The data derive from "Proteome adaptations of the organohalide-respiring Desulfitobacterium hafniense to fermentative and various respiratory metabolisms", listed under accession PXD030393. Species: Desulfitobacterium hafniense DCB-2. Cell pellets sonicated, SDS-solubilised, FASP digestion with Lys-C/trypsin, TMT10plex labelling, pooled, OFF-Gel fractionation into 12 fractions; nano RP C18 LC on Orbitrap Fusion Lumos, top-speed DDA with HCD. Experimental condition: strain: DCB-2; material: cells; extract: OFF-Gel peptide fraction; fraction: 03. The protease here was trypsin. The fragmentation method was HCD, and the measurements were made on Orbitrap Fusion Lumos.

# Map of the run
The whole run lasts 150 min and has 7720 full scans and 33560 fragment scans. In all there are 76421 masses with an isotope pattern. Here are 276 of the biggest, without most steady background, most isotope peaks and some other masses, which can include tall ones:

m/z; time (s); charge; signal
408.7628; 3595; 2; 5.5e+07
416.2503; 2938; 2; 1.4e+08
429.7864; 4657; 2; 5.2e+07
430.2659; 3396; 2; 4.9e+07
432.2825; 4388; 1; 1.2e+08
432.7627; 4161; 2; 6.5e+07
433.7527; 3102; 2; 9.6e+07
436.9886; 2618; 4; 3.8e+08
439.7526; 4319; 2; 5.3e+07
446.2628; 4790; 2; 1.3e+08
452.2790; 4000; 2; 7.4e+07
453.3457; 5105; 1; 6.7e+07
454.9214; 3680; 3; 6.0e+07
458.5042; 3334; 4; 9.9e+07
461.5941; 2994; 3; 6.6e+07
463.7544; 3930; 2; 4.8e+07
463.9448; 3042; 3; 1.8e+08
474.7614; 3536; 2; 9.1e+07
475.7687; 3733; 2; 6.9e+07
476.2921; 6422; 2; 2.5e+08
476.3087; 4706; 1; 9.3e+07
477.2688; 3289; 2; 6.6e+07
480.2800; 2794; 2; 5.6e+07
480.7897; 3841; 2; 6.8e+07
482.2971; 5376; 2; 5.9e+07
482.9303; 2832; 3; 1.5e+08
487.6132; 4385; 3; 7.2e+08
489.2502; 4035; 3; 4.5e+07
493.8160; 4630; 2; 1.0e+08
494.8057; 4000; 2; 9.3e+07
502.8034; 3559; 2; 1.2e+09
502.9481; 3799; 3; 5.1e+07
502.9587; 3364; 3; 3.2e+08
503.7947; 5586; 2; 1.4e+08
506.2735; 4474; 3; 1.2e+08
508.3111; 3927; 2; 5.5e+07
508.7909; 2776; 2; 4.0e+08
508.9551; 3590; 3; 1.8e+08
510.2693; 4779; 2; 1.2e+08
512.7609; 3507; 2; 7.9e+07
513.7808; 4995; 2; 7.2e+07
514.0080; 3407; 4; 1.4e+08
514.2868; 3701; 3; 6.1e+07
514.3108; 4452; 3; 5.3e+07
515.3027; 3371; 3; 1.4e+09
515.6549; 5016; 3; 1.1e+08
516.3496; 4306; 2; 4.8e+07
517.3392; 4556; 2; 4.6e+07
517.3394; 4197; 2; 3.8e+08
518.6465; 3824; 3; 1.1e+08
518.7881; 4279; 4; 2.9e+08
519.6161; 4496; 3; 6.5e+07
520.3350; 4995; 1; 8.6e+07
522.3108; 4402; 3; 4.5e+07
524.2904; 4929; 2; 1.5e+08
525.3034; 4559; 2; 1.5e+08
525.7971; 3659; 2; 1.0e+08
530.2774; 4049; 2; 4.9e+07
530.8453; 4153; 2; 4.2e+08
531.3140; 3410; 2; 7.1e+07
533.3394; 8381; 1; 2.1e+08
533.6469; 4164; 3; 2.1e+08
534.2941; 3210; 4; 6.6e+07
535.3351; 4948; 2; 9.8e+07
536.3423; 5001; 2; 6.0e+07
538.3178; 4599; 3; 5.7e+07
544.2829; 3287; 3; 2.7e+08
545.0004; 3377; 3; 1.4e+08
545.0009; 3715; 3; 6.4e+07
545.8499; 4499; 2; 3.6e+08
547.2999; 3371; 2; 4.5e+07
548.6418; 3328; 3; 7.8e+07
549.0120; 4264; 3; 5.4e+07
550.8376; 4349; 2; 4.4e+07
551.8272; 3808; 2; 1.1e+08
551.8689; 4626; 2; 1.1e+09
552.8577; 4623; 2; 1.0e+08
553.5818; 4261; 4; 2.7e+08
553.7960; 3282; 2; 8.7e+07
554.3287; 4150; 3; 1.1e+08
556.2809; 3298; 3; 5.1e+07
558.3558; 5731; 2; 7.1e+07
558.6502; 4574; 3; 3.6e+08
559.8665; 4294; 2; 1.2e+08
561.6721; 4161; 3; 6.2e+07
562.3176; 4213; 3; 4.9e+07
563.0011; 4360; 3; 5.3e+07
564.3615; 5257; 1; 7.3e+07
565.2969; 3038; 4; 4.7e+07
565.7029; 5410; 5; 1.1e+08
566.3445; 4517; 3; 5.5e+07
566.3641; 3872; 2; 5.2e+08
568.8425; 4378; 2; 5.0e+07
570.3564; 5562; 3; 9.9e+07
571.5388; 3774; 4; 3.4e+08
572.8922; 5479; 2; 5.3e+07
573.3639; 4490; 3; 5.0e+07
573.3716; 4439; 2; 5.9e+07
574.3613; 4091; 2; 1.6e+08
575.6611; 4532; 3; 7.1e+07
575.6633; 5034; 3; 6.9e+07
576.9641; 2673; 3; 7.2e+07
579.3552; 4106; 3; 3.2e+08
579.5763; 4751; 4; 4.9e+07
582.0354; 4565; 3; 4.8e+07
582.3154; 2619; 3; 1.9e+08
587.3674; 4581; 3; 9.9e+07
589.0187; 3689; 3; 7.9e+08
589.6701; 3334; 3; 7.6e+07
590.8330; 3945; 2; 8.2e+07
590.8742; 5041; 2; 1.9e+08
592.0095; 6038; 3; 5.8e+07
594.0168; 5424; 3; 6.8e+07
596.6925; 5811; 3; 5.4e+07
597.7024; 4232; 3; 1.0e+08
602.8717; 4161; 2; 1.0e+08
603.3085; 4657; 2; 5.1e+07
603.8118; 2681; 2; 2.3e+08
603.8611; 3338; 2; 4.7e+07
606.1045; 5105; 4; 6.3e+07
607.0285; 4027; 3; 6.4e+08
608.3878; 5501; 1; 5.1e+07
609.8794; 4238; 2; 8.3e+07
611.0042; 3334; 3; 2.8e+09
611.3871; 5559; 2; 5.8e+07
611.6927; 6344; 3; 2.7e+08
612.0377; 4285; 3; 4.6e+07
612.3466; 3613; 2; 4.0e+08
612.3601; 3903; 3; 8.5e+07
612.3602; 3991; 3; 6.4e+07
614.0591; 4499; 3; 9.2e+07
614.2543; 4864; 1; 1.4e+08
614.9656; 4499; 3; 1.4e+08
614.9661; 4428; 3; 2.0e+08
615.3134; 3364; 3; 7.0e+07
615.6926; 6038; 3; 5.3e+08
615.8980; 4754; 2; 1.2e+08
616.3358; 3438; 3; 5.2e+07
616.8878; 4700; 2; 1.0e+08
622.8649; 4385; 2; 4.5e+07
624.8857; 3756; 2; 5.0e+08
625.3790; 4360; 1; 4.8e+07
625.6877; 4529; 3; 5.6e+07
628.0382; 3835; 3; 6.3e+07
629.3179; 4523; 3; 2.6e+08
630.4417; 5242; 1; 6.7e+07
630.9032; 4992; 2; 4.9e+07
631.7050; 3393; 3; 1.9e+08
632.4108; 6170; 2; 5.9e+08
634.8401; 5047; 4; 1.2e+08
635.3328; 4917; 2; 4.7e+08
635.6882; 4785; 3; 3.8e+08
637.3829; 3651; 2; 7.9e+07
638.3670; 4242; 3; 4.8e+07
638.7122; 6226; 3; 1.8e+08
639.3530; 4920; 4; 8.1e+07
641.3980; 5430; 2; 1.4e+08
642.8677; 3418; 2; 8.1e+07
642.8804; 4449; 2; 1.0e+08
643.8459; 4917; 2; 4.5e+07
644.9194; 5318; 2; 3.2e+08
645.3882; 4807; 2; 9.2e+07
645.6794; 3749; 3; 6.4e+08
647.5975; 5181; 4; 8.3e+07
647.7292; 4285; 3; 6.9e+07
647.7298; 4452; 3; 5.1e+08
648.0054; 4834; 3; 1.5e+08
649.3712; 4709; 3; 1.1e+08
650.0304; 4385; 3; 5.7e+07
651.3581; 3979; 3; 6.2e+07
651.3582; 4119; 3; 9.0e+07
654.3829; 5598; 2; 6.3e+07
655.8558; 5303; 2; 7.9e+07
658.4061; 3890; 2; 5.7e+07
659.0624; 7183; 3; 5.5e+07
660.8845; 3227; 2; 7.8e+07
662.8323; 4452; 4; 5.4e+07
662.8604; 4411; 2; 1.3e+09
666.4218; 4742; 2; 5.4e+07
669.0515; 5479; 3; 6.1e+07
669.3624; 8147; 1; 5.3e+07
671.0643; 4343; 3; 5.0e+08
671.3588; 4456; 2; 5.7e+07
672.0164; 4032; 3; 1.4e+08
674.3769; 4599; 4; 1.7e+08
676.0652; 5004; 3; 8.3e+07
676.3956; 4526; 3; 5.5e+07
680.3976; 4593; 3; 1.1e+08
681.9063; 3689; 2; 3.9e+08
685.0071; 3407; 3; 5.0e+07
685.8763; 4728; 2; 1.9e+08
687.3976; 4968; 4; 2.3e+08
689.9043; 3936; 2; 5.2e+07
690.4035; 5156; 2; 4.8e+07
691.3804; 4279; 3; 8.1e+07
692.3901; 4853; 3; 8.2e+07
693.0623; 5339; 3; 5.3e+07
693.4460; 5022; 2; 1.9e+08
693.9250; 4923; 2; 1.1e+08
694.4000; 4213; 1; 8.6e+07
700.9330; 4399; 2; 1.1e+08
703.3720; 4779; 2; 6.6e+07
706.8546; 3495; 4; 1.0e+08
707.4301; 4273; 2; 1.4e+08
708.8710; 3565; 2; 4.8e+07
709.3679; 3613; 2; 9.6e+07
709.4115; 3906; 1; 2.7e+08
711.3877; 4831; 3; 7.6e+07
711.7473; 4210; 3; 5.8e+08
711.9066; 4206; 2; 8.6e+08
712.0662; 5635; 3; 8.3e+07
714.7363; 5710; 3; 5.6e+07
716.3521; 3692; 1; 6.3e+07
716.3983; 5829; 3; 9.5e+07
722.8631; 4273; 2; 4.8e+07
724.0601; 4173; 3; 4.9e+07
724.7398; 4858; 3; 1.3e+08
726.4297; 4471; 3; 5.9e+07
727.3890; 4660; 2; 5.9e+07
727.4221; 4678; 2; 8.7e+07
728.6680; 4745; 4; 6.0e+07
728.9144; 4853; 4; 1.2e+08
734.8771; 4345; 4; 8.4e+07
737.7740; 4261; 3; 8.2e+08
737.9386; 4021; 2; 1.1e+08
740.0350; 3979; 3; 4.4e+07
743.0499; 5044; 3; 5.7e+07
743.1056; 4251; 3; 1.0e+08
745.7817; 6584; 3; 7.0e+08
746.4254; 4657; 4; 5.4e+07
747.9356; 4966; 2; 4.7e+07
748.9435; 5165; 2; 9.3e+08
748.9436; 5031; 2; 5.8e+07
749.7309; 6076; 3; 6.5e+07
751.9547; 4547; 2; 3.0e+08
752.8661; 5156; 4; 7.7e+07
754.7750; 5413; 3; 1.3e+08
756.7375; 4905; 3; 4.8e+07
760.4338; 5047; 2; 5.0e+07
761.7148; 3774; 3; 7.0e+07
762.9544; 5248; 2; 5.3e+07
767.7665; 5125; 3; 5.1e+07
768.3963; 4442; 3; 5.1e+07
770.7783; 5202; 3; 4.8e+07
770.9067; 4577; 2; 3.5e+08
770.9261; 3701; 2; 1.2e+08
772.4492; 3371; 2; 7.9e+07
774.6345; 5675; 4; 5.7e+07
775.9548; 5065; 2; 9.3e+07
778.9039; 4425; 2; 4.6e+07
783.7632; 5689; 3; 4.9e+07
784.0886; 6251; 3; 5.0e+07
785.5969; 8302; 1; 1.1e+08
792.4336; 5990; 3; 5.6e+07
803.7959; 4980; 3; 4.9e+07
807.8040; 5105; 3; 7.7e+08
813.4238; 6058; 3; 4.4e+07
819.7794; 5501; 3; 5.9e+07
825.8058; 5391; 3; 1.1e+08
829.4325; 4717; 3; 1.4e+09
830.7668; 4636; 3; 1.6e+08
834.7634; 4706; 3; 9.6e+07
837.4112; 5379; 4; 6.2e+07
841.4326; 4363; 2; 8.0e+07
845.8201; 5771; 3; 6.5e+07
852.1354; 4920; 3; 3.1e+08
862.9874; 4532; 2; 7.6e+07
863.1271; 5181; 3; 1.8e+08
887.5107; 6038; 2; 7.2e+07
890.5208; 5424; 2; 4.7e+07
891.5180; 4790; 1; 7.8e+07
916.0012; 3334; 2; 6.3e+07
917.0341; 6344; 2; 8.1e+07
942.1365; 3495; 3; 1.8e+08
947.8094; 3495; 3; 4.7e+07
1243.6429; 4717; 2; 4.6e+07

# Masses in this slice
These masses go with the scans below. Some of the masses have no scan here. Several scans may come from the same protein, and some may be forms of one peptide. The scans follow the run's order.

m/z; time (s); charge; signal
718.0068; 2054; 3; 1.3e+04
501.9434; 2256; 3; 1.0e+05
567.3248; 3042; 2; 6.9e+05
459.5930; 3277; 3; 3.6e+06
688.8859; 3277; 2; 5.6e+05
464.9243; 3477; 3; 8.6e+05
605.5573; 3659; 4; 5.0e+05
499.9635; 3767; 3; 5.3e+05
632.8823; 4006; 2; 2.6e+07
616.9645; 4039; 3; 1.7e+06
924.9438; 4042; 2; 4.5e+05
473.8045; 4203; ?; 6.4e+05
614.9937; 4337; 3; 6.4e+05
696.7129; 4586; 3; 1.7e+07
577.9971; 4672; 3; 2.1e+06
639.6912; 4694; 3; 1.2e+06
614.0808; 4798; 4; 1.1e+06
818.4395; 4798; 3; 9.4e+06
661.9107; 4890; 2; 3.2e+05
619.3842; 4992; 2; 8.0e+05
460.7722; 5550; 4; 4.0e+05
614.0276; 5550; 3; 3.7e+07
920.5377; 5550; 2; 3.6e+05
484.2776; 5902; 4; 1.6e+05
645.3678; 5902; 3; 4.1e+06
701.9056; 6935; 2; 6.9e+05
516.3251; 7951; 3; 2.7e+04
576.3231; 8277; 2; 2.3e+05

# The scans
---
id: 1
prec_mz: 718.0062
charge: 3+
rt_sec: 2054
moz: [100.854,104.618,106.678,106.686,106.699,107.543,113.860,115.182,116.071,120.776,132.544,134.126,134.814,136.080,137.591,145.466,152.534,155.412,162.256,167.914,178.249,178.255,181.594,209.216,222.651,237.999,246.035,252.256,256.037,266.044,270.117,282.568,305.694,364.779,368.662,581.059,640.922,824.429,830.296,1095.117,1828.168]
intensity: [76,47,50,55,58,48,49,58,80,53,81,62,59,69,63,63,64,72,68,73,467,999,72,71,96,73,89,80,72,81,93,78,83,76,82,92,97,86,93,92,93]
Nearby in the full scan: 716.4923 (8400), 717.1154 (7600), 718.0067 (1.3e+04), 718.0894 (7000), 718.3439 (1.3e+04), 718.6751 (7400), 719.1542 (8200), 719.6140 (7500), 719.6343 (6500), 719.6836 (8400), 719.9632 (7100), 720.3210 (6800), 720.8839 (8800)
Plausible peptides: no peptide assigned

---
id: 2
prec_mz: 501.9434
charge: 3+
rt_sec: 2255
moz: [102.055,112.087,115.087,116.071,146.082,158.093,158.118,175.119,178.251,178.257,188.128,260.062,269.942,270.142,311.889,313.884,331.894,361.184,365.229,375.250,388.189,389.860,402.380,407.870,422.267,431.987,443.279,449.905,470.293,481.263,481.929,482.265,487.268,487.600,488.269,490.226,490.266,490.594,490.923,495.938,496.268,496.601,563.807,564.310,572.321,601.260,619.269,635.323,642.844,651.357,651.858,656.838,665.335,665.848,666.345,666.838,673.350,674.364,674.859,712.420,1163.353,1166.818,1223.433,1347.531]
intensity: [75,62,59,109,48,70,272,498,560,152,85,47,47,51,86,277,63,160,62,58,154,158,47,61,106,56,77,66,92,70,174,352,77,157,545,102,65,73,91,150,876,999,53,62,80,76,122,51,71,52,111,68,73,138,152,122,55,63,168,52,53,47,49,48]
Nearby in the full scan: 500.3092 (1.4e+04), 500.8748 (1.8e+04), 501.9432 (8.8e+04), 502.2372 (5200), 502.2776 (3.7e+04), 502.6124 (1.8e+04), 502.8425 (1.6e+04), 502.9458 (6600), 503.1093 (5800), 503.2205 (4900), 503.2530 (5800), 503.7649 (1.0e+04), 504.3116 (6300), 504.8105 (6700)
Plausible peptides:
- [TMT6plex]-TRIEREEGER, probability 85%
Interpreted peaks: imm. E at 102.055, imm. R-NH3 at 112.087, y1-NH3 at 158.093, y1 at 175.119, y3 at 361.184, b4^2 at 365.229, y6^2 at 388.189, b5^2 at 443.279, b2-NH3 at 470.293, y4 at 490.226, p-H2O^3 at 495.938, p-NH3^3 at 496.268, p-NH3^3 isotope at 496.601, b7-NH3^2 at 563.807, b7-NH3^2 isotope at 564.310, b7^2 at 572.321, y5-H2O at 601.260, y5 at 619.269, b9-NH3^2 at 656.838, b4-NH3 at 712.420

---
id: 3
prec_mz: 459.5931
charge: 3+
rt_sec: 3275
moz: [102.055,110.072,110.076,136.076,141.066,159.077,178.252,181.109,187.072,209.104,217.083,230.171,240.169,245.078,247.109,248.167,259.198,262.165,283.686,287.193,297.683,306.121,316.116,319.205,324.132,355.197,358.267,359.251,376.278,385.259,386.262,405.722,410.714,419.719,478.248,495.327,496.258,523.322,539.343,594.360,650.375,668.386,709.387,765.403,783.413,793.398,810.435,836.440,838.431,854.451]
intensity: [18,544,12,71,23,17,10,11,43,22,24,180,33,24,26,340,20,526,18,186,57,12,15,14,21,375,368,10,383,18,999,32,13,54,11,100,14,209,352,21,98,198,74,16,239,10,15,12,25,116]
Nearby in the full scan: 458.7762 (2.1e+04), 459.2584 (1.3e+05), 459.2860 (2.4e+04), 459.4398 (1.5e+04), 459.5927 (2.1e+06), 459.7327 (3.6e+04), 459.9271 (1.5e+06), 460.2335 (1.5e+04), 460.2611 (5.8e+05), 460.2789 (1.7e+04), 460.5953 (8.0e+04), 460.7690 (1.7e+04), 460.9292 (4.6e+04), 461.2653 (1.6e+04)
Plausible peptides:
- [TMT6plex]-GVHADEYK[TMT6plex], probability 99%
Interpreted peaks: imm. E at 102.055, imm. H at 110.072, imm. Y at 136.076, int(AD-CO) at 159.077, int(HA-CO) at 181.109, int(AD) at 187.072, int(HA) at 209.104, int(DE-CO) at 217.083, intact tag at 230.171, int(DE) at 245.078, a1 at 259.198, b3^2 at 262.165, b1 at 287.193, b4^2 at 297.683, int(ADE) at 316.116, int(HAD) at 324.132, b5^2 at 355.197, a2 at 358.267, y1-NH3 at 359.251, y1 at 376.278, b2 at 386.262, b6-H2O^2 at 410.714, b6^2 at 419.719, a3 at 495.327, y6^2 at 496.258, b3 at 523.322, y2 at 539.343, b4 at 594.360, y3-H2O at 650.375, y3 at 668.386, b5 at 709.387, y4-H2O at 765.403, y4 at 783.413, a6 at 810.435, y5-H2O at 836.440, b6 at 838.431, y5 at 854.451

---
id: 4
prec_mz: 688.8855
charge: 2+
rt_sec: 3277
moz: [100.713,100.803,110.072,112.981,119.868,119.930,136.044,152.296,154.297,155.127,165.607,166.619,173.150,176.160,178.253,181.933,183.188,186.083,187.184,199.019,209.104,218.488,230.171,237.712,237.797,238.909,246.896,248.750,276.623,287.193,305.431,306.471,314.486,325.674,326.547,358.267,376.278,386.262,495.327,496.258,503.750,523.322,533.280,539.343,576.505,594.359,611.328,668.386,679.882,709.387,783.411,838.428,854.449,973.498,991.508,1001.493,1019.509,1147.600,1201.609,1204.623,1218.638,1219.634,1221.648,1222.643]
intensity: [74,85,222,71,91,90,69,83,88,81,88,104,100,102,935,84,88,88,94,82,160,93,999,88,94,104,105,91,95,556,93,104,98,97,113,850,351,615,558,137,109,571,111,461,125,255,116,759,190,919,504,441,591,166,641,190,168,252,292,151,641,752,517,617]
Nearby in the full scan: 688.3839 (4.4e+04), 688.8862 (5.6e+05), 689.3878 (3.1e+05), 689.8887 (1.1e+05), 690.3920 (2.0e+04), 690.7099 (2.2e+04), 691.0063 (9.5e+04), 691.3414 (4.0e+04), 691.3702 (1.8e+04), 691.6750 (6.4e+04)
The same neutral mass as scan 3, in a different charge state and at about the same time. Recurring here: scan 3's b5, b6, y1, y2, y3, y4, y5 and y6^2.
Plausible peptides:
- [TMT6plex]-GVHADEYK[TMT6plex], probability 99%
Interpreted peaks: imm. H at 110.072, int(HA) at 209.104, intact tag at 230.171, b1 at 287.193, a2 at 358.267, y1 at 376.278, b2 at 386.262, a3 at 495.327, y6^2 at 496.258, b3 at 523.322, y2 at 539.343, b4 at 594.359, y3 at 668.386, p-H2O^2 at 679.882, b5 at 709.387, y4 at 783.411, b6 at 838.428, y5 at 854.449, y6-H2O at 973.498, y6 at 991.508, b7 at 1001.493

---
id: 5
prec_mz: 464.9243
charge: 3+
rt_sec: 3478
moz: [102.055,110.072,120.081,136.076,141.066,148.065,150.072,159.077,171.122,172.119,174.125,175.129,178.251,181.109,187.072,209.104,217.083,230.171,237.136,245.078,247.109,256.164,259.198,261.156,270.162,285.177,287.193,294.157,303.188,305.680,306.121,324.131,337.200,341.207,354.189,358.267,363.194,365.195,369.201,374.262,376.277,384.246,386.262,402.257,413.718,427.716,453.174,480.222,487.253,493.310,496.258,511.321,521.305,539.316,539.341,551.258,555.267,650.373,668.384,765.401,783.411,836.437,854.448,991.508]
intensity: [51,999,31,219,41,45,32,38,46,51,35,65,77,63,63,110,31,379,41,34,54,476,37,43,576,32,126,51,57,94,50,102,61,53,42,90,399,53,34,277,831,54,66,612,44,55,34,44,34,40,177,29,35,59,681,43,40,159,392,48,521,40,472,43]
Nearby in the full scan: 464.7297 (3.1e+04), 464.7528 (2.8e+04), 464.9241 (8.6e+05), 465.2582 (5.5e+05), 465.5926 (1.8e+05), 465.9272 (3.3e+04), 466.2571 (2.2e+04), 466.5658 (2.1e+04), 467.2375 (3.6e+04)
Plausible peptides: unknown

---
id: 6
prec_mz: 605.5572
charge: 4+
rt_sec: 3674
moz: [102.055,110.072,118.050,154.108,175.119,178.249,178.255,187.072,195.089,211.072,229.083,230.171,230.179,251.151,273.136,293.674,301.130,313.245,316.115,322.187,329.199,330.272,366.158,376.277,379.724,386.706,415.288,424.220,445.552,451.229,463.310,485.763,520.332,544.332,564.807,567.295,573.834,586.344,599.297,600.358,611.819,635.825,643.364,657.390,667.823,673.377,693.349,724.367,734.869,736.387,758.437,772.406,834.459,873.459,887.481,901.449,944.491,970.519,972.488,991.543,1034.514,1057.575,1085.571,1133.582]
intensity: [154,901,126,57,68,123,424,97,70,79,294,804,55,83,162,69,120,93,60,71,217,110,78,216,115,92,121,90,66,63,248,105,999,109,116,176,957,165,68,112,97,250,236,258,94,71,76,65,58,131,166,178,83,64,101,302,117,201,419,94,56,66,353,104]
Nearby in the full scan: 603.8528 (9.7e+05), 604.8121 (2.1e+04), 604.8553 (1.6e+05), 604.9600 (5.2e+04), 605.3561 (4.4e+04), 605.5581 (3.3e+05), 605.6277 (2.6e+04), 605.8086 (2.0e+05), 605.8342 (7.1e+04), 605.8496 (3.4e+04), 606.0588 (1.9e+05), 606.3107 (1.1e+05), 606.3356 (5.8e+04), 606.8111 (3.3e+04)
Plausible peptides:
- [TMT6plex]-QK[Succinyl]GEEALHYM[Oxidation]ETHGSK[TMT6plex], probability 90%
Interpreted peaks: imm. E at 102.055, imm. H at 110.072, int(GE) at 187.072, int(HG) at 195.089, intact tag at 230.171, int(LH) at 251.151, int(HY-CO) at 273.136, b2^2 at 293.674, int(HY) at 301.130, int(GEE) at 316.115, b3^2 at 322.187, y4^2 at 329.199, y1 at 376.277, y5^2 at 379.724, b4^2 at 386.706, y9^3 at 445.552, b5^2 at 451.229, y2 at 463.310, y3 at 520.332, y8-CH4SO^2 at 567.295, b2 at 586.344, y8^2 at 599.297, b8^2 at 611.819, y9-CH4SO^2 at 635.825, b3 at 643.364, y4 at 657.390, y9^2 at 667.823, b9^2 at 693.349, y10^2 at 724.367, y5 at 758.437, b4 at 772.406, a5 at 873.459, y6 at 887.481, b5 at 901.449, a6 at 944.491, y7-CH4SO at 970.519, b6 at 972.488, y7 at 1034.514, a7 at 1057.575, b7 at 1085.571, y8-CH4SO at 1133.582

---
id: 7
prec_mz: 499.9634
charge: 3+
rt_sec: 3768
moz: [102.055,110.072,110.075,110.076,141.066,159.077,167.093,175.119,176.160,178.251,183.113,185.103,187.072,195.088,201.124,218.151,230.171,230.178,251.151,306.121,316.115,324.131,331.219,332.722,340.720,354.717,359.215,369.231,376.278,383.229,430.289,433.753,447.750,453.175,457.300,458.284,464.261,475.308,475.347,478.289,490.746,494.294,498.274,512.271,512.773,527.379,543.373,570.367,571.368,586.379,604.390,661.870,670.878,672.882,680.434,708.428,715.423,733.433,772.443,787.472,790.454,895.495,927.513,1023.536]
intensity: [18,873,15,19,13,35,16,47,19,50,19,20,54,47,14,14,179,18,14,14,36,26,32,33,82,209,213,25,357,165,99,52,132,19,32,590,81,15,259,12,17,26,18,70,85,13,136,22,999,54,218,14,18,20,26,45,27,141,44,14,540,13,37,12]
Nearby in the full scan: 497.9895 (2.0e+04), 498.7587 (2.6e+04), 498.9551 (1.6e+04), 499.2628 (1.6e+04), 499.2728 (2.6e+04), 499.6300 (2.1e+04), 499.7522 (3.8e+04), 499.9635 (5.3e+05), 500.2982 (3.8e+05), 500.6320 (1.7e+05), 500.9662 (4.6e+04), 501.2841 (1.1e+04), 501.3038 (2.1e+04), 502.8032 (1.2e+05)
Plausible peptides:
- [TMT6plex]-EVLHGEEVK[TMT6plex], probability 99%
Interpreted peaks: imm. E at 102.055, imm. H at 110.072, int(GE-CO) at 159.077, int(HG-CO) at 167.093, int(GE) at 187.072, int(HG) at 195.088, intact tag at 230.171, int(LH) at 251.151, int(HGE-H2O) at 306.121, int(GEE) at 316.115, int(HGE) at 324.131, a1 at 331.219, b4^2 at 354.717, b1 at 359.215, y1 at 376.278, b5^2 at 383.229, a2 at 430.289, b6^2 at 447.750, int(HGEE) at 453.175, b2 at 458.284, y6^2 at 464.261, y2 at 475.347, b7^2 at 512.271, b7^2 isotope at 512.773, a3 at 543.373, b3 at 571.368, y3-H2O at 586.379, y3 at 604.390, a4 at 680.434, b4 at 708.428, y4-H2O at 715.423, y4 at 733.433, y5-H2O at 772.443, y5 at 790.454, y6 at 927.513, b7 at 1023.536

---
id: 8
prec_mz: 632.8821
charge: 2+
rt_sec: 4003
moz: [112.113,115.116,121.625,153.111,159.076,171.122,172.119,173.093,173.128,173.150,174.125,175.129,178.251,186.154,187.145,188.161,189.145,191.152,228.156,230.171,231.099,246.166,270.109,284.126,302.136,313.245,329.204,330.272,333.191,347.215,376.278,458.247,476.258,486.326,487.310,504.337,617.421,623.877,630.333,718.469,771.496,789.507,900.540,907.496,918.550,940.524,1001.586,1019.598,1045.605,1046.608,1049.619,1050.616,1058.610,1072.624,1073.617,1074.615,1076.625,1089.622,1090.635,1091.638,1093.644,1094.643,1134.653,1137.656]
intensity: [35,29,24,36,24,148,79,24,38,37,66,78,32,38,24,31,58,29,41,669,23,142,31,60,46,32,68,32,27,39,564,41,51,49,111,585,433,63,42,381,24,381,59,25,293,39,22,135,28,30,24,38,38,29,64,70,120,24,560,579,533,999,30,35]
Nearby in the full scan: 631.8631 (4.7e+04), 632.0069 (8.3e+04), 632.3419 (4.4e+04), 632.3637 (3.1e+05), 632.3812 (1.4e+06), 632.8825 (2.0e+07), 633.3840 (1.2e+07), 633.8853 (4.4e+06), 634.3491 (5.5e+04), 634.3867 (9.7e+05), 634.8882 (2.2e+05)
Plausible peptides:
- [TMT6plex]-TSETLQK[TMT6plex], probability 95%
Interpreted peaks: intact tag at 230.171, y1 at 376.278, y2-H2O at 486.326, y2-NH3 at 487.310, y2 at 504.337, y3 at 617.421, p-H2O^2 at 623.877, b4-H2O at 630.333, y4 at 718.469

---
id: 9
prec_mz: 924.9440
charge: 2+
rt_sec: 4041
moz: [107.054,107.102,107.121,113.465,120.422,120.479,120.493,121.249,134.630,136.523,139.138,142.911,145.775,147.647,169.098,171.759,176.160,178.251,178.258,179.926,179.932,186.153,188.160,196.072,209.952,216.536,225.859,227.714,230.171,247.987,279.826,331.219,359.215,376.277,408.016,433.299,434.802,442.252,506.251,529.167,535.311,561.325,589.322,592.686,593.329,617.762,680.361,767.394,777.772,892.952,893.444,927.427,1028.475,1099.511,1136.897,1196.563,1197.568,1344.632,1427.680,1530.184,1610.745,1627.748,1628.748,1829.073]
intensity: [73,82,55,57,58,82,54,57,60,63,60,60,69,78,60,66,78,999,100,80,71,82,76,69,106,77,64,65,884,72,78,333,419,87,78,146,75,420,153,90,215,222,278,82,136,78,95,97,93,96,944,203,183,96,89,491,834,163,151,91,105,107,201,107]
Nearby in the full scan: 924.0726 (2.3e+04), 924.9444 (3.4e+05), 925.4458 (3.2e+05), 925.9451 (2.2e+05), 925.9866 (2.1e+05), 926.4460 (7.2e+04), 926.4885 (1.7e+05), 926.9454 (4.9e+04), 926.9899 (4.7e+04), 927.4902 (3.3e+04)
Plausible peptides:
- [TMT6plex]-EM[Oxidation]FPATC[Carbamidomethyl]SSC[Carbamidomethyl]GK[TMT6plex], probability 99%
Interpreted peaks: intact tag at 230.171, a1 at 331.219, b1 at 359.215, y1 at 376.277, y2 at 433.299, b2-CH4SO at 442.252, b2 at 506.251, b3-CH4SO at 589.322, y3 at 593.329, y4 at 680.361, y5 at 767.394, y6 at 927.427, y7 at 1028.475, y8 at 1099.511, y9 at 1196.563

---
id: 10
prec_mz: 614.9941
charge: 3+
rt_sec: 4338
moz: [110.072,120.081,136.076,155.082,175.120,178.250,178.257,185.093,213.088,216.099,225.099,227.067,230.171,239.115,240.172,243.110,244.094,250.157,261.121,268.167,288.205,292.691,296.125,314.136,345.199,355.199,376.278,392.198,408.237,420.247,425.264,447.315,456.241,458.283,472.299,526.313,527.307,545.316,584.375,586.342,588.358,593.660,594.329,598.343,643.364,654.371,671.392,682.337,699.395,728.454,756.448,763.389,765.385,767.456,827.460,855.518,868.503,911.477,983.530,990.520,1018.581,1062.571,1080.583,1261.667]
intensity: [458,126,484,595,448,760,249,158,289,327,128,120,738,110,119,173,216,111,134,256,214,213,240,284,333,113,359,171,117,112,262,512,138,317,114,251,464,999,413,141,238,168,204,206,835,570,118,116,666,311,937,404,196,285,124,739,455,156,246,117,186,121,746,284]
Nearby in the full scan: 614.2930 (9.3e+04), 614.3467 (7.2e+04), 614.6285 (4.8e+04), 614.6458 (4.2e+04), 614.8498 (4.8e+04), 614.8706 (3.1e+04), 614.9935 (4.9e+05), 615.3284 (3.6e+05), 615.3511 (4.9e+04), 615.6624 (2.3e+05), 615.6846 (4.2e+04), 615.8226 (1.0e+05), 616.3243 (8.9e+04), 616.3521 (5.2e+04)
Plausible peptides:
- [TMT6plex]-DLSAM[Oxidation]PDTLQTHLR, probability 99%
Interpreted peaks: imm. H at 110.072, y1 at 175.120, intact tag at 230.171, y2 at 288.205, int(PDT-H2O) at 296.125, int(PDT) at 314.136, b1 at 345.199, y3-NH3 at 408.237, y3 at 425.264, b2 at 458.283, y4 at 526.313, b3-H2O at 527.307, b3 at 545.316, p-CH4SO^3 at 593.660, b4-H2O at 598.343, y5 at 654.371, b5-CH4SO at 699.395, b5 at 763.389, y6 at 767.456, y7 at 868.503, b7-CH4SO at 911.477, y8 at 983.530, y9-H2O at 1062.571, y9 at 1080.583

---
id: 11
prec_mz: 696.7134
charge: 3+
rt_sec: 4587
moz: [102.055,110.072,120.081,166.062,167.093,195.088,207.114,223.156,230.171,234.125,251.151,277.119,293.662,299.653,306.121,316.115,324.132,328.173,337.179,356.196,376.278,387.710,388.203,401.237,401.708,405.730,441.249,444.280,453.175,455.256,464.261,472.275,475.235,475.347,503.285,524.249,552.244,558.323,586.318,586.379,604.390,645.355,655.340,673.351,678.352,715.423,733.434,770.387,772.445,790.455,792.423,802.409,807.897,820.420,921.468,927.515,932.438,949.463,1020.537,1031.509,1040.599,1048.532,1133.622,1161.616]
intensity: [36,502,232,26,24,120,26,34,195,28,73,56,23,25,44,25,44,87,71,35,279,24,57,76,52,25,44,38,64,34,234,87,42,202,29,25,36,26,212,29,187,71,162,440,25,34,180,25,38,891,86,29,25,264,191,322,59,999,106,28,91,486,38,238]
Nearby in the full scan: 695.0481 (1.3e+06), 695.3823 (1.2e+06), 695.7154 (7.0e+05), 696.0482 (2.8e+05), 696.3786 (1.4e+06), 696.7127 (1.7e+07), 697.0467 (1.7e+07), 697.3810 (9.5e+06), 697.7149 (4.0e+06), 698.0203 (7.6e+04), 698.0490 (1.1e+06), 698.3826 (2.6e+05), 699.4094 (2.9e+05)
Relative to scan 7, the neutral mass is about 590.25 Da heavier. The peaks in common include that scan's y1, y2, y3, y4, y5, y6 and y6^2. Moved by the same mass, divided by the ion's charge: that scan's b1 to 949.463 (b7 here), b2 to 1048.532 (b8 here), b3 to 1161.616 (b9 here), b5^2 to 678.352 (b11^2 here).
Plausible peptides:
- [TMT6plex]-GNANSFEVLHGEEVK[TMT6plex], probability 99%
Interpreted peaks: imm. E at 102.055, imm. H at 110.072, imm. F at 120.081, int(HG-CO) at 167.093, int(HG) at 195.088, int(LH-CO) at 223.156, intact tag at 230.171, int(LH) at 251.151, int(FE) at 277.119, int(HGE-H2O) at 306.121, int(GEE) at 316.115, int(HGE) at 324.132, y1 at 376.278, b2 at 401.237, a3 at 444.280, int(HGEE) at 453.175, y6-H2O^2 at 455.256, y6^2 at 464.261, b3 at 472.275, y2 at 475.347, a4 at 558.323, b4 at 586.318, y3-H2O at 586.379, y3 at 604.390, a5 at 645.355, b5-H2O at 655.340, b5 at 673.351, b11^2 at 678.352, y4-H2O at 715.423, y4 at 733.434, y5-H2O at 772.445, y5 at 790.455, a6 at 792.423, b6-H2O at 802.409, b6 at 820.420, a7 at 921.468, y6 at 927.515, b7-NH3 at 932.438, b7 at 949.463, a8 at 1020.537, b8-NH3 at 1031.509, y7 at 1040.599, b8 at 1048.532, a9 at 1133.622, b9 at 1161.616

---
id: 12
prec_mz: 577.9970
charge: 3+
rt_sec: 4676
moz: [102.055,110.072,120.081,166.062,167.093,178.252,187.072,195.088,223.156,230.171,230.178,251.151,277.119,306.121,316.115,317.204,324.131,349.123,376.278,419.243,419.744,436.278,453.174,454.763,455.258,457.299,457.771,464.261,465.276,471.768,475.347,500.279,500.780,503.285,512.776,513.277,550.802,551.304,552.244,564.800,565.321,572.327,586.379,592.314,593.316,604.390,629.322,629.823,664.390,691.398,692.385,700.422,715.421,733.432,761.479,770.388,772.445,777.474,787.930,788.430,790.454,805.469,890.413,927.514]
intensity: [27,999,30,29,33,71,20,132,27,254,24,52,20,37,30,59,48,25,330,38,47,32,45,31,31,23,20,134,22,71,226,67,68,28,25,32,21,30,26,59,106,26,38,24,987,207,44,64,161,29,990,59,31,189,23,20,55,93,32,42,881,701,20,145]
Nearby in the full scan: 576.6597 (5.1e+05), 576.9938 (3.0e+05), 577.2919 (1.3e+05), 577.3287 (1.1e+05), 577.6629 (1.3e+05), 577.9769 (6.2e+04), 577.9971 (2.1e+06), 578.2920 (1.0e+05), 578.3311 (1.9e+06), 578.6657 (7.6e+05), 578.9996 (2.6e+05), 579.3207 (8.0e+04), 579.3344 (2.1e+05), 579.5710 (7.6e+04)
Compared with scan 7, the neutral mass is about 234.10 Da heavier. The peaks in common include that scan's y1, y2, y3, y4, y5, y6 and y6^2. Moved by the same mass, divided by the ion's charge: that scan's b1 to 593.316 (b3 here), b2 to 692.385 (b4 here), b3 to 805.469 (b5 here), b4^2 to 471.768 (b6^2 here), b5^2 to 500.279 (b7^2 here).
Plausible peptides:
- [TMT6plex]-SFEVLHGEEVK[TMT6plex], probability 99%
Interpreted peaks: imm. E at 102.055, imm. H at 110.072, imm. F at 120.081, int(HG-CO) at 167.093, int(GE) at 187.072, int(HG) at 195.088, int(LH-CO) at 223.156, intact tag at 230.171, int(LH) at 251.151, int(FE) at 277.119, int(HGE-H2O) at 306.121, int(GEE) at 316.115, b1 at 317.204, int(HGE) at 324.131, y1 at 376.278, a2 at 436.278, int(HGEE) at 453.174, y6-H2O^2 at 455.258, y6^2 at 464.261, b6^2 at 471.768, y2 at 475.347, b7^2 at 500.279, b7^2 isotope at 500.780, b8^2 at 564.800, a3 at 565.321, p-NH3^3 at 572.327, y3-H2O at 586.379, b3 at 593.316, y3 at 604.390, b9^2 at 629.322, b9^2 isotope at 629.823, a4 at 664.390, b4 at 692.385, y4-H2O at 715.421, y4 at 733.432, y5-H2O at 772.445, a5 at 777.474, y5 at 790.454, b5 at 805.469, y6 at 927.514

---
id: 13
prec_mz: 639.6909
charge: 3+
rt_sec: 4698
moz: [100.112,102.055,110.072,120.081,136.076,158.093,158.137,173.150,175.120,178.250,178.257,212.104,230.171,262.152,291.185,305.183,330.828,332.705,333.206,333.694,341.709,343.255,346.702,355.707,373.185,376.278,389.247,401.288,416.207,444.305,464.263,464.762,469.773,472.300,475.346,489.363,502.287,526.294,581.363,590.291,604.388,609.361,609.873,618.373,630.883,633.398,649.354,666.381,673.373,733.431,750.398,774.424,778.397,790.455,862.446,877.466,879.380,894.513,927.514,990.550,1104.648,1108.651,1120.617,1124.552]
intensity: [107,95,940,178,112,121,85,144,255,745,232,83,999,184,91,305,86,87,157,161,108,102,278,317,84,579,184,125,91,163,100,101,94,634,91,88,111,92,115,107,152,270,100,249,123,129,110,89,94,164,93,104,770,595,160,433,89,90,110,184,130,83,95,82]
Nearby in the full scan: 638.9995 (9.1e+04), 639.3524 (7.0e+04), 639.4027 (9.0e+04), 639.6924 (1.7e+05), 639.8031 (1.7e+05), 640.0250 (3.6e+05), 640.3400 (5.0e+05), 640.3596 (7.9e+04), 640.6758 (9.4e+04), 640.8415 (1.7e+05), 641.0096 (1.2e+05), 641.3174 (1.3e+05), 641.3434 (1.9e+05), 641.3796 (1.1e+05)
Relative to scan 11, this peptide measures about 171.07 Da lighter. Recurring here: scan 11's y1, y2, y3, y4, y5, y6 and y6^2. Shifted by that mass: scan 11's b5 to 502.287 (b3 here), b6 to 649.354 (b4 here), b7 to 778.397 (b5 here), b8 to 877.466 (b6 here), b9 to 990.550 (b7 here).
Plausible peptides:
- [TMT6plex]-ANSFEVLHGEEVK[TMT6plex], probability 99%
Interpreted peaks: imm. E at 102.055, imm. H at 110.072, imm. F at 120.081, intact tag at 230.171, y1 at 376.278, y6^2 at 464.263, y6^2 isotope at 464.762, y2 at 475.346, b3 at 502.287, y3 at 604.388, b4 at 649.354, y4 at 733.431, a5 at 750.398, b5 at 778.397, y5 at 790.455, b6 at 877.466, y6 at 927.514, b7 at 990.550

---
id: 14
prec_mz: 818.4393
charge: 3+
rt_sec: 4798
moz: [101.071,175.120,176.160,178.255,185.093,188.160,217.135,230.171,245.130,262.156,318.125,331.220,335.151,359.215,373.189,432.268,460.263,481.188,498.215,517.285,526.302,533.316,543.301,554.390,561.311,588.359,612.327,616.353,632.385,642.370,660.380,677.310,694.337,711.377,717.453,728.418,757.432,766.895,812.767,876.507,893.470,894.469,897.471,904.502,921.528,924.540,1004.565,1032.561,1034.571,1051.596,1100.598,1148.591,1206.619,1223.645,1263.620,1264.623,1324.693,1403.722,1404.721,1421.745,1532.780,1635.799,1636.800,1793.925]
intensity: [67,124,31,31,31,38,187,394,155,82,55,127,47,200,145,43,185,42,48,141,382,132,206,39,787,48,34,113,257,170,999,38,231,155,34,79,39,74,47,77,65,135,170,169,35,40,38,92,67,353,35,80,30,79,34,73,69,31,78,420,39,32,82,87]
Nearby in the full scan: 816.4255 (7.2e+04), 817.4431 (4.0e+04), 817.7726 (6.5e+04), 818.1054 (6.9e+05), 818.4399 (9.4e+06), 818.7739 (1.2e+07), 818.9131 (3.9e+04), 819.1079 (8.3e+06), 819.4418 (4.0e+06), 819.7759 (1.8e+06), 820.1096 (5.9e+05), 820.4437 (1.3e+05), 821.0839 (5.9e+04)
Plausible peptides:
- [TMT6plex]-ETTVPFQPTGDK[TMT6plex]PVYC[Carbamidomethyl]R, probability 99%
Interpreted peaks: imm. Q at 101.071, y1 at 175.120, int(PF-CO) at 217.135, intact tag at 230.171, int(PF) at 245.130, y2-NH3 at 318.125, a1 at 331.220, y2 at 335.151, b1 at 359.215, int(PFQ) at 373.189, a2 at 432.268, b2 at 460.263, y3-NH3 at 481.188, y3 at 498.215, y6^2 at 526.302, a3 at 533.316, b3-H2O at 543.301, int(K[TMT6plex]PV) at 554.390, b3 at 561.311, y8^2 at 612.327, a4 at 632.385, b4-H2O at 642.370, b4 at 660.380, y5-NH3 at 677.310, y5 at 694.337, y10^2 at 711.377, int(K[TMT6plex]PVY) at 717.453, int(PTGDK[TMT6plex]) at 728.418, b5 at 757.432, y11-NH3^2 at 766.895, p-NH3^3 at 812.767, a6 at 876.507, y13^2 at 897.471, b6 at 904.502, a7 at 1004.565, b7 at 1032.561, y6-NH3 at 1034.571, y6 at 1051.596, y8-NH3 at 1206.619, y8 at 1223.645, y9 at 1324.693, y10-NH3 at 1404.721, y10 at 1421.745, y11-NH3 at 1532.780, y13 at 1793.925

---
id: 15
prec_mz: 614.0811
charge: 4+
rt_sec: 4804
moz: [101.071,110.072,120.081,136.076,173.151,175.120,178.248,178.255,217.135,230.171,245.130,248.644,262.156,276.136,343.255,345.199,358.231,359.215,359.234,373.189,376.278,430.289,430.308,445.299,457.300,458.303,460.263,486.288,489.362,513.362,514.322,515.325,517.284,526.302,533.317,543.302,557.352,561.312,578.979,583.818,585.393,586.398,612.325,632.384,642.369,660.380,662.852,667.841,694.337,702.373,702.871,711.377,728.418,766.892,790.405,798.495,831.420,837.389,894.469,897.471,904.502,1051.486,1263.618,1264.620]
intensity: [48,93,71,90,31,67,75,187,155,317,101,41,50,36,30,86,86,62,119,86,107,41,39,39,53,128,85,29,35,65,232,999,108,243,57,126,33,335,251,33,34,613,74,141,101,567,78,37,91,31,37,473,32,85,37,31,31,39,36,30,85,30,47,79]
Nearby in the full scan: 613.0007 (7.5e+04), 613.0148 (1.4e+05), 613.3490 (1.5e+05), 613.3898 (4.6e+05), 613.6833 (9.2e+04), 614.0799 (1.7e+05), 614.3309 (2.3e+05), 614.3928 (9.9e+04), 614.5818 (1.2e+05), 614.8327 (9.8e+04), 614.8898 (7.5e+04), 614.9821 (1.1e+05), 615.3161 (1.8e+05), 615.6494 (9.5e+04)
The same neutral mass as scan 14, at another charge and at about the same time. The peaks in common include scan 14's b4, b6, y1, y5, y6^2, y8^2, y10^2 and y13^2.
Plausible peptides:
- [TMT6plex]-ETTVPFQPTGDK[TMT6plex]PVYC[Carbamidomethyl]R, probability 99%
Interpreted peaks: imm. Q at 101.071, imm. F at 120.081, imm. Y at 136.076, y1 at 175.120, intact tag at 230.171, b1 at 359.215, int(PFQ) at 373.189, b2 at 460.263, y6^2 at 526.302, a3 at 533.317, b3-H2O at 543.302, b3 at 561.312, y7^2 at 583.818, y8^2 at 612.325, a4 at 632.384, b4-H2O at 642.369, b4 at 660.380, y9^2 at 662.852, y5 at 694.337, y10-H2O^2 at 702.373, y10-H2O^2 isotope at 702.871, y10^2 at 711.377, int(PTGDK[TMT6plex]) at 728.418, y11-NH3^2 at 766.892, y13^2 at 897.471, b6 at 904.502

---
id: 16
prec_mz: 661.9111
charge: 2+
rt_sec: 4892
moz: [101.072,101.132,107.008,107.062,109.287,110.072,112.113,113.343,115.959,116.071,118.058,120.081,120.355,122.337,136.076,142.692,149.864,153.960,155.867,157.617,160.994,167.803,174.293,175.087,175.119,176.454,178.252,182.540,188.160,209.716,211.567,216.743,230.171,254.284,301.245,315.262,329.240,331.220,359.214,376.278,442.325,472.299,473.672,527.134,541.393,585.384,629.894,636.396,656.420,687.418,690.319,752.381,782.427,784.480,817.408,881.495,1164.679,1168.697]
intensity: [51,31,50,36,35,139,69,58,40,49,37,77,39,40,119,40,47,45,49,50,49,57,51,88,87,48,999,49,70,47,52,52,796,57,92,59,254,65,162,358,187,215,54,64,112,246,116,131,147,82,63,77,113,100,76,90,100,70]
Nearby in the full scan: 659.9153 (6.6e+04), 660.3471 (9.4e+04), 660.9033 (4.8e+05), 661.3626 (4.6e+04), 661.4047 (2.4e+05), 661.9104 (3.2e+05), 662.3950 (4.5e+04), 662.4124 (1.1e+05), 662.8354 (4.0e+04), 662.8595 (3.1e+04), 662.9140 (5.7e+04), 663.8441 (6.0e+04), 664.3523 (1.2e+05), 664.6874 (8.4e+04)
Plausible peptides:
- [TMT6plex]-VIVAYGDK[TMT6plex], probability 90%
Interpreted peaks: imm. Y at 136.076, intact tag at 230.171, a1 at 301.245, b1 at 329.240, y1 at 376.278, b2 at 442.325, b3 at 541.393, y5 at 782.427, y6 at 881.495

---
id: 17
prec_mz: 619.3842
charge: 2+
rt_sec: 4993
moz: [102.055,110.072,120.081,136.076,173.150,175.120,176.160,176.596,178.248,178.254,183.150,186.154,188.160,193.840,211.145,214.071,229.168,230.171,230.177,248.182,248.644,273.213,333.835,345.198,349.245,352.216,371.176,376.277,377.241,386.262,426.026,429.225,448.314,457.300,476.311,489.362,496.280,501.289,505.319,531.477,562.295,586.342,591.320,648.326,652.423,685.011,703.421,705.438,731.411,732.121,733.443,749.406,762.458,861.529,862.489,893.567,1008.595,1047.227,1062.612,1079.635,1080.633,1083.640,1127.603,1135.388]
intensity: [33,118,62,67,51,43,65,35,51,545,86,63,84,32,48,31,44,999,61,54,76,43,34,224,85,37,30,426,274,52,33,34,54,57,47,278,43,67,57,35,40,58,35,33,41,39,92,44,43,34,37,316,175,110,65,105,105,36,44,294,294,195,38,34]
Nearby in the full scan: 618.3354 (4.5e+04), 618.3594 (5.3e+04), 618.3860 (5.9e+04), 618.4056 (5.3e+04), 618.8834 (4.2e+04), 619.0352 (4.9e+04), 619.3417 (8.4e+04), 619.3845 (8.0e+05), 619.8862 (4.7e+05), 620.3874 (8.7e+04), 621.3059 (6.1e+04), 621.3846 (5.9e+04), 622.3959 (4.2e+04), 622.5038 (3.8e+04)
Plausible peptides:
- [TMT6plex]-FVGTDIK[TMT6plex], probability 95%
Interpreted peaks: imm. F at 120.081, intact tag at 230.171, a1 at 349.245, y1 at 376.277, b1 at 377.241, a2 at 448.314, b2 at 476.311, y2 at 489.362, y4 at 705.438, b5 at 749.406, y5 at 762.458, y6 at 861.529, b6 at 862.489

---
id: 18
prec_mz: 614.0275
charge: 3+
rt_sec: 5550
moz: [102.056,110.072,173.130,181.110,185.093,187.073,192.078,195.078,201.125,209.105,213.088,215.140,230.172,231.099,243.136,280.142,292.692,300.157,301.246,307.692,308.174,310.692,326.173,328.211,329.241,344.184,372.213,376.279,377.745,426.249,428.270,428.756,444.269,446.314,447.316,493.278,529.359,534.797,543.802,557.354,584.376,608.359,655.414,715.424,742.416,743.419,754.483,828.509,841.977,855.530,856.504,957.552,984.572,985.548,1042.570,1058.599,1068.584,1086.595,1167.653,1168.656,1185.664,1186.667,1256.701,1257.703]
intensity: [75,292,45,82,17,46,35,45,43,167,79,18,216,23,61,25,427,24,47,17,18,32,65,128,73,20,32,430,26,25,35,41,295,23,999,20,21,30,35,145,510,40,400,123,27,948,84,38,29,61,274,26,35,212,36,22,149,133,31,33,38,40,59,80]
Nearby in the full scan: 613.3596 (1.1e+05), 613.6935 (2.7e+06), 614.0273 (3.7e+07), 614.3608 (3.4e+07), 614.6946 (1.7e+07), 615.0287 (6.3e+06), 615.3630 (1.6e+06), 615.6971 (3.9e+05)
Plausible peptides:
- [TMT6plex]-VDIGEIETVAHAK[TMT6plex], probability 99%
Interpreted peaks: imm. E at 102.056, imm. H at 110.072, int(TV-CO) at 173.130, int(AH-CO) at 181.110, int(GE) at 187.073, int(TV) at 201.125, int(AH) at 209.105, int(ET-H2O) at 213.088, int(EI-CO) at 215.140, intact tag at 230.172, int(ET) at 231.099, int(EI) at 243.136, int(AHA) at 280.142, y3^2 at 292.692, int(IGE) at 300.157, a1 at 301.246, int(VAH) at 308.174, int(IET-H2O) at 326.173, y4^2 at 328.211, b1 at 329.241, int(IET) at 344.184, y1 at 376.279, y5^2 at 377.745, y6^2 at 428.270, b2 at 444.269, y2 at 447.316, a3 at 529.359, b3 at 557.354, y3 at 584.376, p-NH3^3 at 608.359, y4 at 655.414, a5 at 715.424, b5 at 743.419, y5 at 754.483, a6 at 828.509, y6 at 855.530, b6 at 856.504, a7 at 957.552, y7 at 984.572, b7 at 985.548, a8 at 1058.599, b8-H2O at 1068.584, b8 at 1086.595, b9-H2O at 1167.653, b9-H2O isotope at 1168.656, b9 at 1185.664, b9 isotope at 1186.667, b10 at 1256.701, b10 isotope at 1257.703

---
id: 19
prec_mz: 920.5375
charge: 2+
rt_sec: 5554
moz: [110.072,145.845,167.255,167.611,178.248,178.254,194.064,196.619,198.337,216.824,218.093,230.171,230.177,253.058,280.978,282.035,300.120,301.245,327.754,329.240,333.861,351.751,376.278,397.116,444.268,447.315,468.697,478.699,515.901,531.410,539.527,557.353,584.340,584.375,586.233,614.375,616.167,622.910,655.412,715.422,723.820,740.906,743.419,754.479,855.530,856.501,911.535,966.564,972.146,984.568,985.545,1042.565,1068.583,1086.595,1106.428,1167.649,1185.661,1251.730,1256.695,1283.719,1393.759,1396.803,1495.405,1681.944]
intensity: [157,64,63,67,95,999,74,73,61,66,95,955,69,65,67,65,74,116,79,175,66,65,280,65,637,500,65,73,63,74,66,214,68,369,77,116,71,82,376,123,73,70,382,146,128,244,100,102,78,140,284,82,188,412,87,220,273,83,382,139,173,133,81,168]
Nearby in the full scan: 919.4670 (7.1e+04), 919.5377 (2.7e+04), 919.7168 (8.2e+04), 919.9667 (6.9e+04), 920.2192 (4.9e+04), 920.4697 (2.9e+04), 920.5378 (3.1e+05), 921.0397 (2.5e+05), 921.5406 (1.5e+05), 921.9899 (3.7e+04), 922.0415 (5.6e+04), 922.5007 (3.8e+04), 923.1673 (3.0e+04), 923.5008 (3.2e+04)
Same neutral mass as scan 18, in a different charge state and at about the same time. Shared peaks include that scan's b10, y1, y2, y3, y4, y5, y6 and y7.
Plausible peptides:
- [TMT6plex]-VDIGEIETVAHAK[TMT6plex], probability 99%
Interpreted peaks: imm. H at 110.072, intact tag at 230.171, a1 at 301.245, b1 at 329.240, y1 at 376.278, b2 at 444.268, y2 at 447.315, b3 at 557.353, y3 at 584.375, b4 at 614.375, y4 at 655.412, a5 at 715.422, b5 at 743.419, y5 at 754.479, y6 at 855.530, b6 at 856.501, p-H2O^2 at 911.535, y7-H2O at 966.564, y7 at 984.568, b7 at 985.545, b8-H2O at 1068.583, b8 at 1086.595, b9-H2O at 1167.649, b9 at 1185.661, b10 at 1256.695, y10 at 1283.719, b11 at 1393.759, y11 at 1396.803

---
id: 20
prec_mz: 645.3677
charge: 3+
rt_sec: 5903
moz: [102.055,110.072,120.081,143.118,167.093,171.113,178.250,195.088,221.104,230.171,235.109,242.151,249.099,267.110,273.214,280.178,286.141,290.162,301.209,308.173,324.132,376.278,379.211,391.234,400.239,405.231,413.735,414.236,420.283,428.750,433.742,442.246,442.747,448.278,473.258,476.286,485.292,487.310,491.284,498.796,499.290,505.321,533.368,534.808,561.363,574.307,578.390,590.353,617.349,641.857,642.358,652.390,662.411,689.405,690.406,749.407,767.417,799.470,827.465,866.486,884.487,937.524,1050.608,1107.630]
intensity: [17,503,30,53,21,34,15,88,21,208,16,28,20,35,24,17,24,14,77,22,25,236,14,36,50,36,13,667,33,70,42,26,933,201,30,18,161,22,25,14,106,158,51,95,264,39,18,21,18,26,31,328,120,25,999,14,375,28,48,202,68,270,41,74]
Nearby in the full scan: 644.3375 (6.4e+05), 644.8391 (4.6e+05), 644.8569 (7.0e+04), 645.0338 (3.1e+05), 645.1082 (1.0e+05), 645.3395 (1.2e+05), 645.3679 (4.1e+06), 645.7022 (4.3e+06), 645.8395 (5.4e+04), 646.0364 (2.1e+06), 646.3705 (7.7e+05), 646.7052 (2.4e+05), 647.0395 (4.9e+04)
Plausible peptides:
- [TMT6plex]-AFLEHGIAVDFEK[TMT6plex], probability 99%
Interpreted peaks: imm. E at 102.055, imm. H at 110.072, imm. F at 120.081, int(GI-CO) at 143.118, int(HG-CO) at 167.093, int(GI) at 171.113, int(HG) at 195.088, intact tag at 230.171, int(GIA) at 242.151, int(EH-H2O) at 249.099, int(EH) at 267.110, a1 at 273.214, int(AVD) at 286.141, b1 at 301.209, int(HGI) at 308.173, int(EHG) at 324.132, y1 at 376.278, int(HGIA) at 379.211, b5-H2O^2 at 405.231, b5^2 at 414.236, a2 at 420.283, y5^2 at 433.742, b6^2 at 442.747, b2 at 448.278, y2-H2O at 487.310, b7^2 at 499.290, y2 at 505.321, a3 at 533.368, b8^2 at 534.808, b3 at 561.363, b10^2 at 641.857, b10^2 isotope at 642.358, y3 at 652.390, a4 at 662.411, b4 at 690.406, y4-H2O at 749.407, y4 at 767.417, a5 at 799.470, b5 at 827.465, y5 at 866.486, b6 at 884.487, y6 at 937.524, y7 at 1050.608, y8 at 1107.630

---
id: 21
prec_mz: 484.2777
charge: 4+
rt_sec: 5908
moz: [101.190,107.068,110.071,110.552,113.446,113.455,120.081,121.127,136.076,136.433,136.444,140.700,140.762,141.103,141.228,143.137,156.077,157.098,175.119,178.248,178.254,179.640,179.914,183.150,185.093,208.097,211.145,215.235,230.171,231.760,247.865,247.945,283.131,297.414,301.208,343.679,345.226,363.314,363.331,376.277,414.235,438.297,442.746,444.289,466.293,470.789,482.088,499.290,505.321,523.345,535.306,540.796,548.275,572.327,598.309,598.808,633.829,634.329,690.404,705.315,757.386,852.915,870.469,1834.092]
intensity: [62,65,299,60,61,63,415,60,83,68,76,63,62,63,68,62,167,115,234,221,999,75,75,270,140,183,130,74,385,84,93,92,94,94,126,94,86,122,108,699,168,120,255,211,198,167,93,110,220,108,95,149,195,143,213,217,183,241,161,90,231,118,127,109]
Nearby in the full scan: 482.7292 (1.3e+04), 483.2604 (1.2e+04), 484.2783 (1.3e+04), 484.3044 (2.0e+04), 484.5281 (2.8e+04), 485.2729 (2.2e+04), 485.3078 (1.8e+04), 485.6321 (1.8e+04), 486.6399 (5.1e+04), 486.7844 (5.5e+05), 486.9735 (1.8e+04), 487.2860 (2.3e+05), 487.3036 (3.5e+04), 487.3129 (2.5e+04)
Same neutral mass as scan 20, in a different charge state and at about the same time. Shared peaks include that scan's b1, b4, b5^2, b6^2, b7^2, y1 and y2.
Plausible peptides:
- [TMT6plex]-AFLEHGIAVDFEK[TMT6plex], probability 99%
Interpreted peaks: imm. H at 110.071, imm. F at 120.081, intact tag at 230.171, b1 at 301.208, y1 at 376.277, b5^2 at 414.235, b6^2 at 442.746, b7^2 at 499.290, y2 at 505.321, b4 at 690.404

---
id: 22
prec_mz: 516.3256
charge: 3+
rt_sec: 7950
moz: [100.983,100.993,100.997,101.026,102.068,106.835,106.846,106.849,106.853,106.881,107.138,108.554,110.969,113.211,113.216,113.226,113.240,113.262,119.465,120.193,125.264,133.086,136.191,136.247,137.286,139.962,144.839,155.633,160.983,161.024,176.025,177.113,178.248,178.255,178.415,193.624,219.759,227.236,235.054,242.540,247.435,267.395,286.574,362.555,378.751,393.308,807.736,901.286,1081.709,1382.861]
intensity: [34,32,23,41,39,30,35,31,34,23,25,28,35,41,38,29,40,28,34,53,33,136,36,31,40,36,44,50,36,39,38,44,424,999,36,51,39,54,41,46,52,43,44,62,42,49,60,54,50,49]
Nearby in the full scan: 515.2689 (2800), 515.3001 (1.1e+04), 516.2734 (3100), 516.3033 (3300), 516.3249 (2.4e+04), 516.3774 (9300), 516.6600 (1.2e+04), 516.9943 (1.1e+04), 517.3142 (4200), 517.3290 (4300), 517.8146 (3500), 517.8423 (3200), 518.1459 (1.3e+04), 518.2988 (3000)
Plausible peptides: none found

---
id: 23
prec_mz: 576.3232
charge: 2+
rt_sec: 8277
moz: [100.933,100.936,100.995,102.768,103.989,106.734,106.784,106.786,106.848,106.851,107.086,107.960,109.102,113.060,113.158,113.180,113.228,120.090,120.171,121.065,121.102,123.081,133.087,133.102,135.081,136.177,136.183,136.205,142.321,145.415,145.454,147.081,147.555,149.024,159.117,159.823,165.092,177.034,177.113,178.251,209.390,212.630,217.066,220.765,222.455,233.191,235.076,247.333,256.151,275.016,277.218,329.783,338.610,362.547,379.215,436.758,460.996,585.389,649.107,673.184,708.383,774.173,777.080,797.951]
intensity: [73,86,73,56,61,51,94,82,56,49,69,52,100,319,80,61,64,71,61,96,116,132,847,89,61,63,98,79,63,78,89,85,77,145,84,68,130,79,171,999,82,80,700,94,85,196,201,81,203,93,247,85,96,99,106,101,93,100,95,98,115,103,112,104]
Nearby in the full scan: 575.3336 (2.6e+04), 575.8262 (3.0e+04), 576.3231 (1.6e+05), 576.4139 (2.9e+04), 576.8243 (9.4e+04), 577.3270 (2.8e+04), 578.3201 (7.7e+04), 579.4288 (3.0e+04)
Plausible peptides: no reliable match

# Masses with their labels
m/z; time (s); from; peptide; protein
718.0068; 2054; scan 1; unassigned; -
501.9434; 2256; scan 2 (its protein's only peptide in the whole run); [TMT6plex]-TRIEREEGER; Deoxyguanosinetriphosphate triphosphohydrolase (B8FTY4) (rests on one peptide)
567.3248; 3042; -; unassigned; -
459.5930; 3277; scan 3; [TMT6plex]-GVHADEYK[TMT6plex]; Polysulphide reductase NrfD (B8G2M7)
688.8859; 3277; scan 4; [TMT6plex]-GVHADEYK[TMT6plex]; Polysulphide reductase NrfD (B8G2M7)
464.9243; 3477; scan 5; unassigned; -
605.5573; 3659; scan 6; [TMT6plex]-QK[Succinyl]GEEALHYM[Oxidation]ETHGSK[TMT6plex]; CoA-substrate-specific enzyme activase (B8FYN3)
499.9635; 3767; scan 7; [TMT6plex]-EVLHGEEVK[TMT6plex]; Ubiquitin-associated-domain-containing protein (B8FSQ4)
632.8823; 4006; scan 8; [TMT6plex]-TSETLQK[TMT6plex]; DSY1630
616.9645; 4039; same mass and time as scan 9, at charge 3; [TMT6plex]-EM[Oxidation]FPATC[Carbamidomethyl]SSC[Carbamidomethyl]GK[TMT6plex]; Uncharacterized protein (B8FZX6)
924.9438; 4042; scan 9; [TMT6plex]-EM[Oxidation]FPATC[Carbamidomethyl]SSC[Carbamidomethyl]GK[TMT6plex]; Uncharacterized protein (B8FZX6)
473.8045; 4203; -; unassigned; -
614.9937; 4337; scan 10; [TMT6plex]-DLSAM[Oxidation]PDTLQTHLR; DSY1630
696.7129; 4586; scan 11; [TMT6plex]-GNANSFEVLHGEEVK[TMT6plex]; Ubiquitin-associated-domain-containing protein (B8FSQ4)
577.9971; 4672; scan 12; [TMT6plex]-SFEVLHGEEVK[TMT6plex]; Ubiquitin-associated-domain-containing protein (B8FSQ4)
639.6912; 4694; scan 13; [TMT6plex]-ANSFEVLHGEEVK[TMT6plex]; Ubiquitin-associated-domain-containing protein (B8FSQ4)
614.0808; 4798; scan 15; [TMT6plex]-ETTVPFQPTGDK[TMT6plex]PVYC[Carbamidomethyl]R; Uncharacterized protein (B8FZX6)
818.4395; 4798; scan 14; [TMT6plex]-ETTVPFQPTGDK[TMT6plex]PVYC[Carbamidomethyl]R; Uncharacterized protein (B8FZX6)
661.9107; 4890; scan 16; [TMT6plex]-VIVAYGDK[TMT6plex]; DSY1630
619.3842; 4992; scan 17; [TMT6plex]-FVGTDIK[TMT6plex]; Ubiquitin-associated-domain-containing protein (B8FSQ4)
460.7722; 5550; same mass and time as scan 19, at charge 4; [TMT6plex]-VDIGEIETVAHAK[TMT6plex]; CoA-substrate-specific enzyme activase (B8FYN3)
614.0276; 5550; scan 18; [TMT6plex]-VDIGEIETVAHAK[TMT6plex]; CoA-substrate-specific enzyme activase (B8FYN3)
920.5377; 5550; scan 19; [TMT6plex]-VDIGEIETVAHAK[TMT6plex]; CoA-substrate-specific enzyme activase (B8FYN3)
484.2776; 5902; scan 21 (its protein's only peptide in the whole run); [TMT6plex]-AFLEHGIAVDFEK[TMT6plex]; Uncharacterized protein (B8FY66) (rests on one peptide)
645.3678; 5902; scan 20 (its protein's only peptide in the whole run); [TMT6plex]-AFLEHGIAVDFEK[TMT6plex]; Uncharacterized protein (B8FY66) (rests on one peptide)
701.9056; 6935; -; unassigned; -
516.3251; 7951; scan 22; unassigned; -
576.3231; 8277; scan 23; unassigned; -

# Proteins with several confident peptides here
- Scans 6, 18 and 19: 2 peptides of CoA-substrate-specific enzyme activase (Dhaf_2933, B8FYN3). These scans cover residues 394-406 and 840-855 of its 1415 residues.
- Scans 7, 11, 12, 13 and 17: 5 peptides of Ubiquitin-associated-domain-containing protein (Dhaf_2232, B8FSQ4). These scans cover residues 104-118 and 153-159 of its 183 residues.
- Scans 8, 10 and 16: 3 peptides of UPF0182 protein DSY1630 (DSY1630, Q24X23). These scans cover residues 350-356, 642-655 and 829-836 of its 960 residues.
- Scans 9, 14 and 15: 2 peptides of Uncharacterized protein (Dhaf_1141, B8FZX6). These scans cover residues 62-90 of its 101 residues.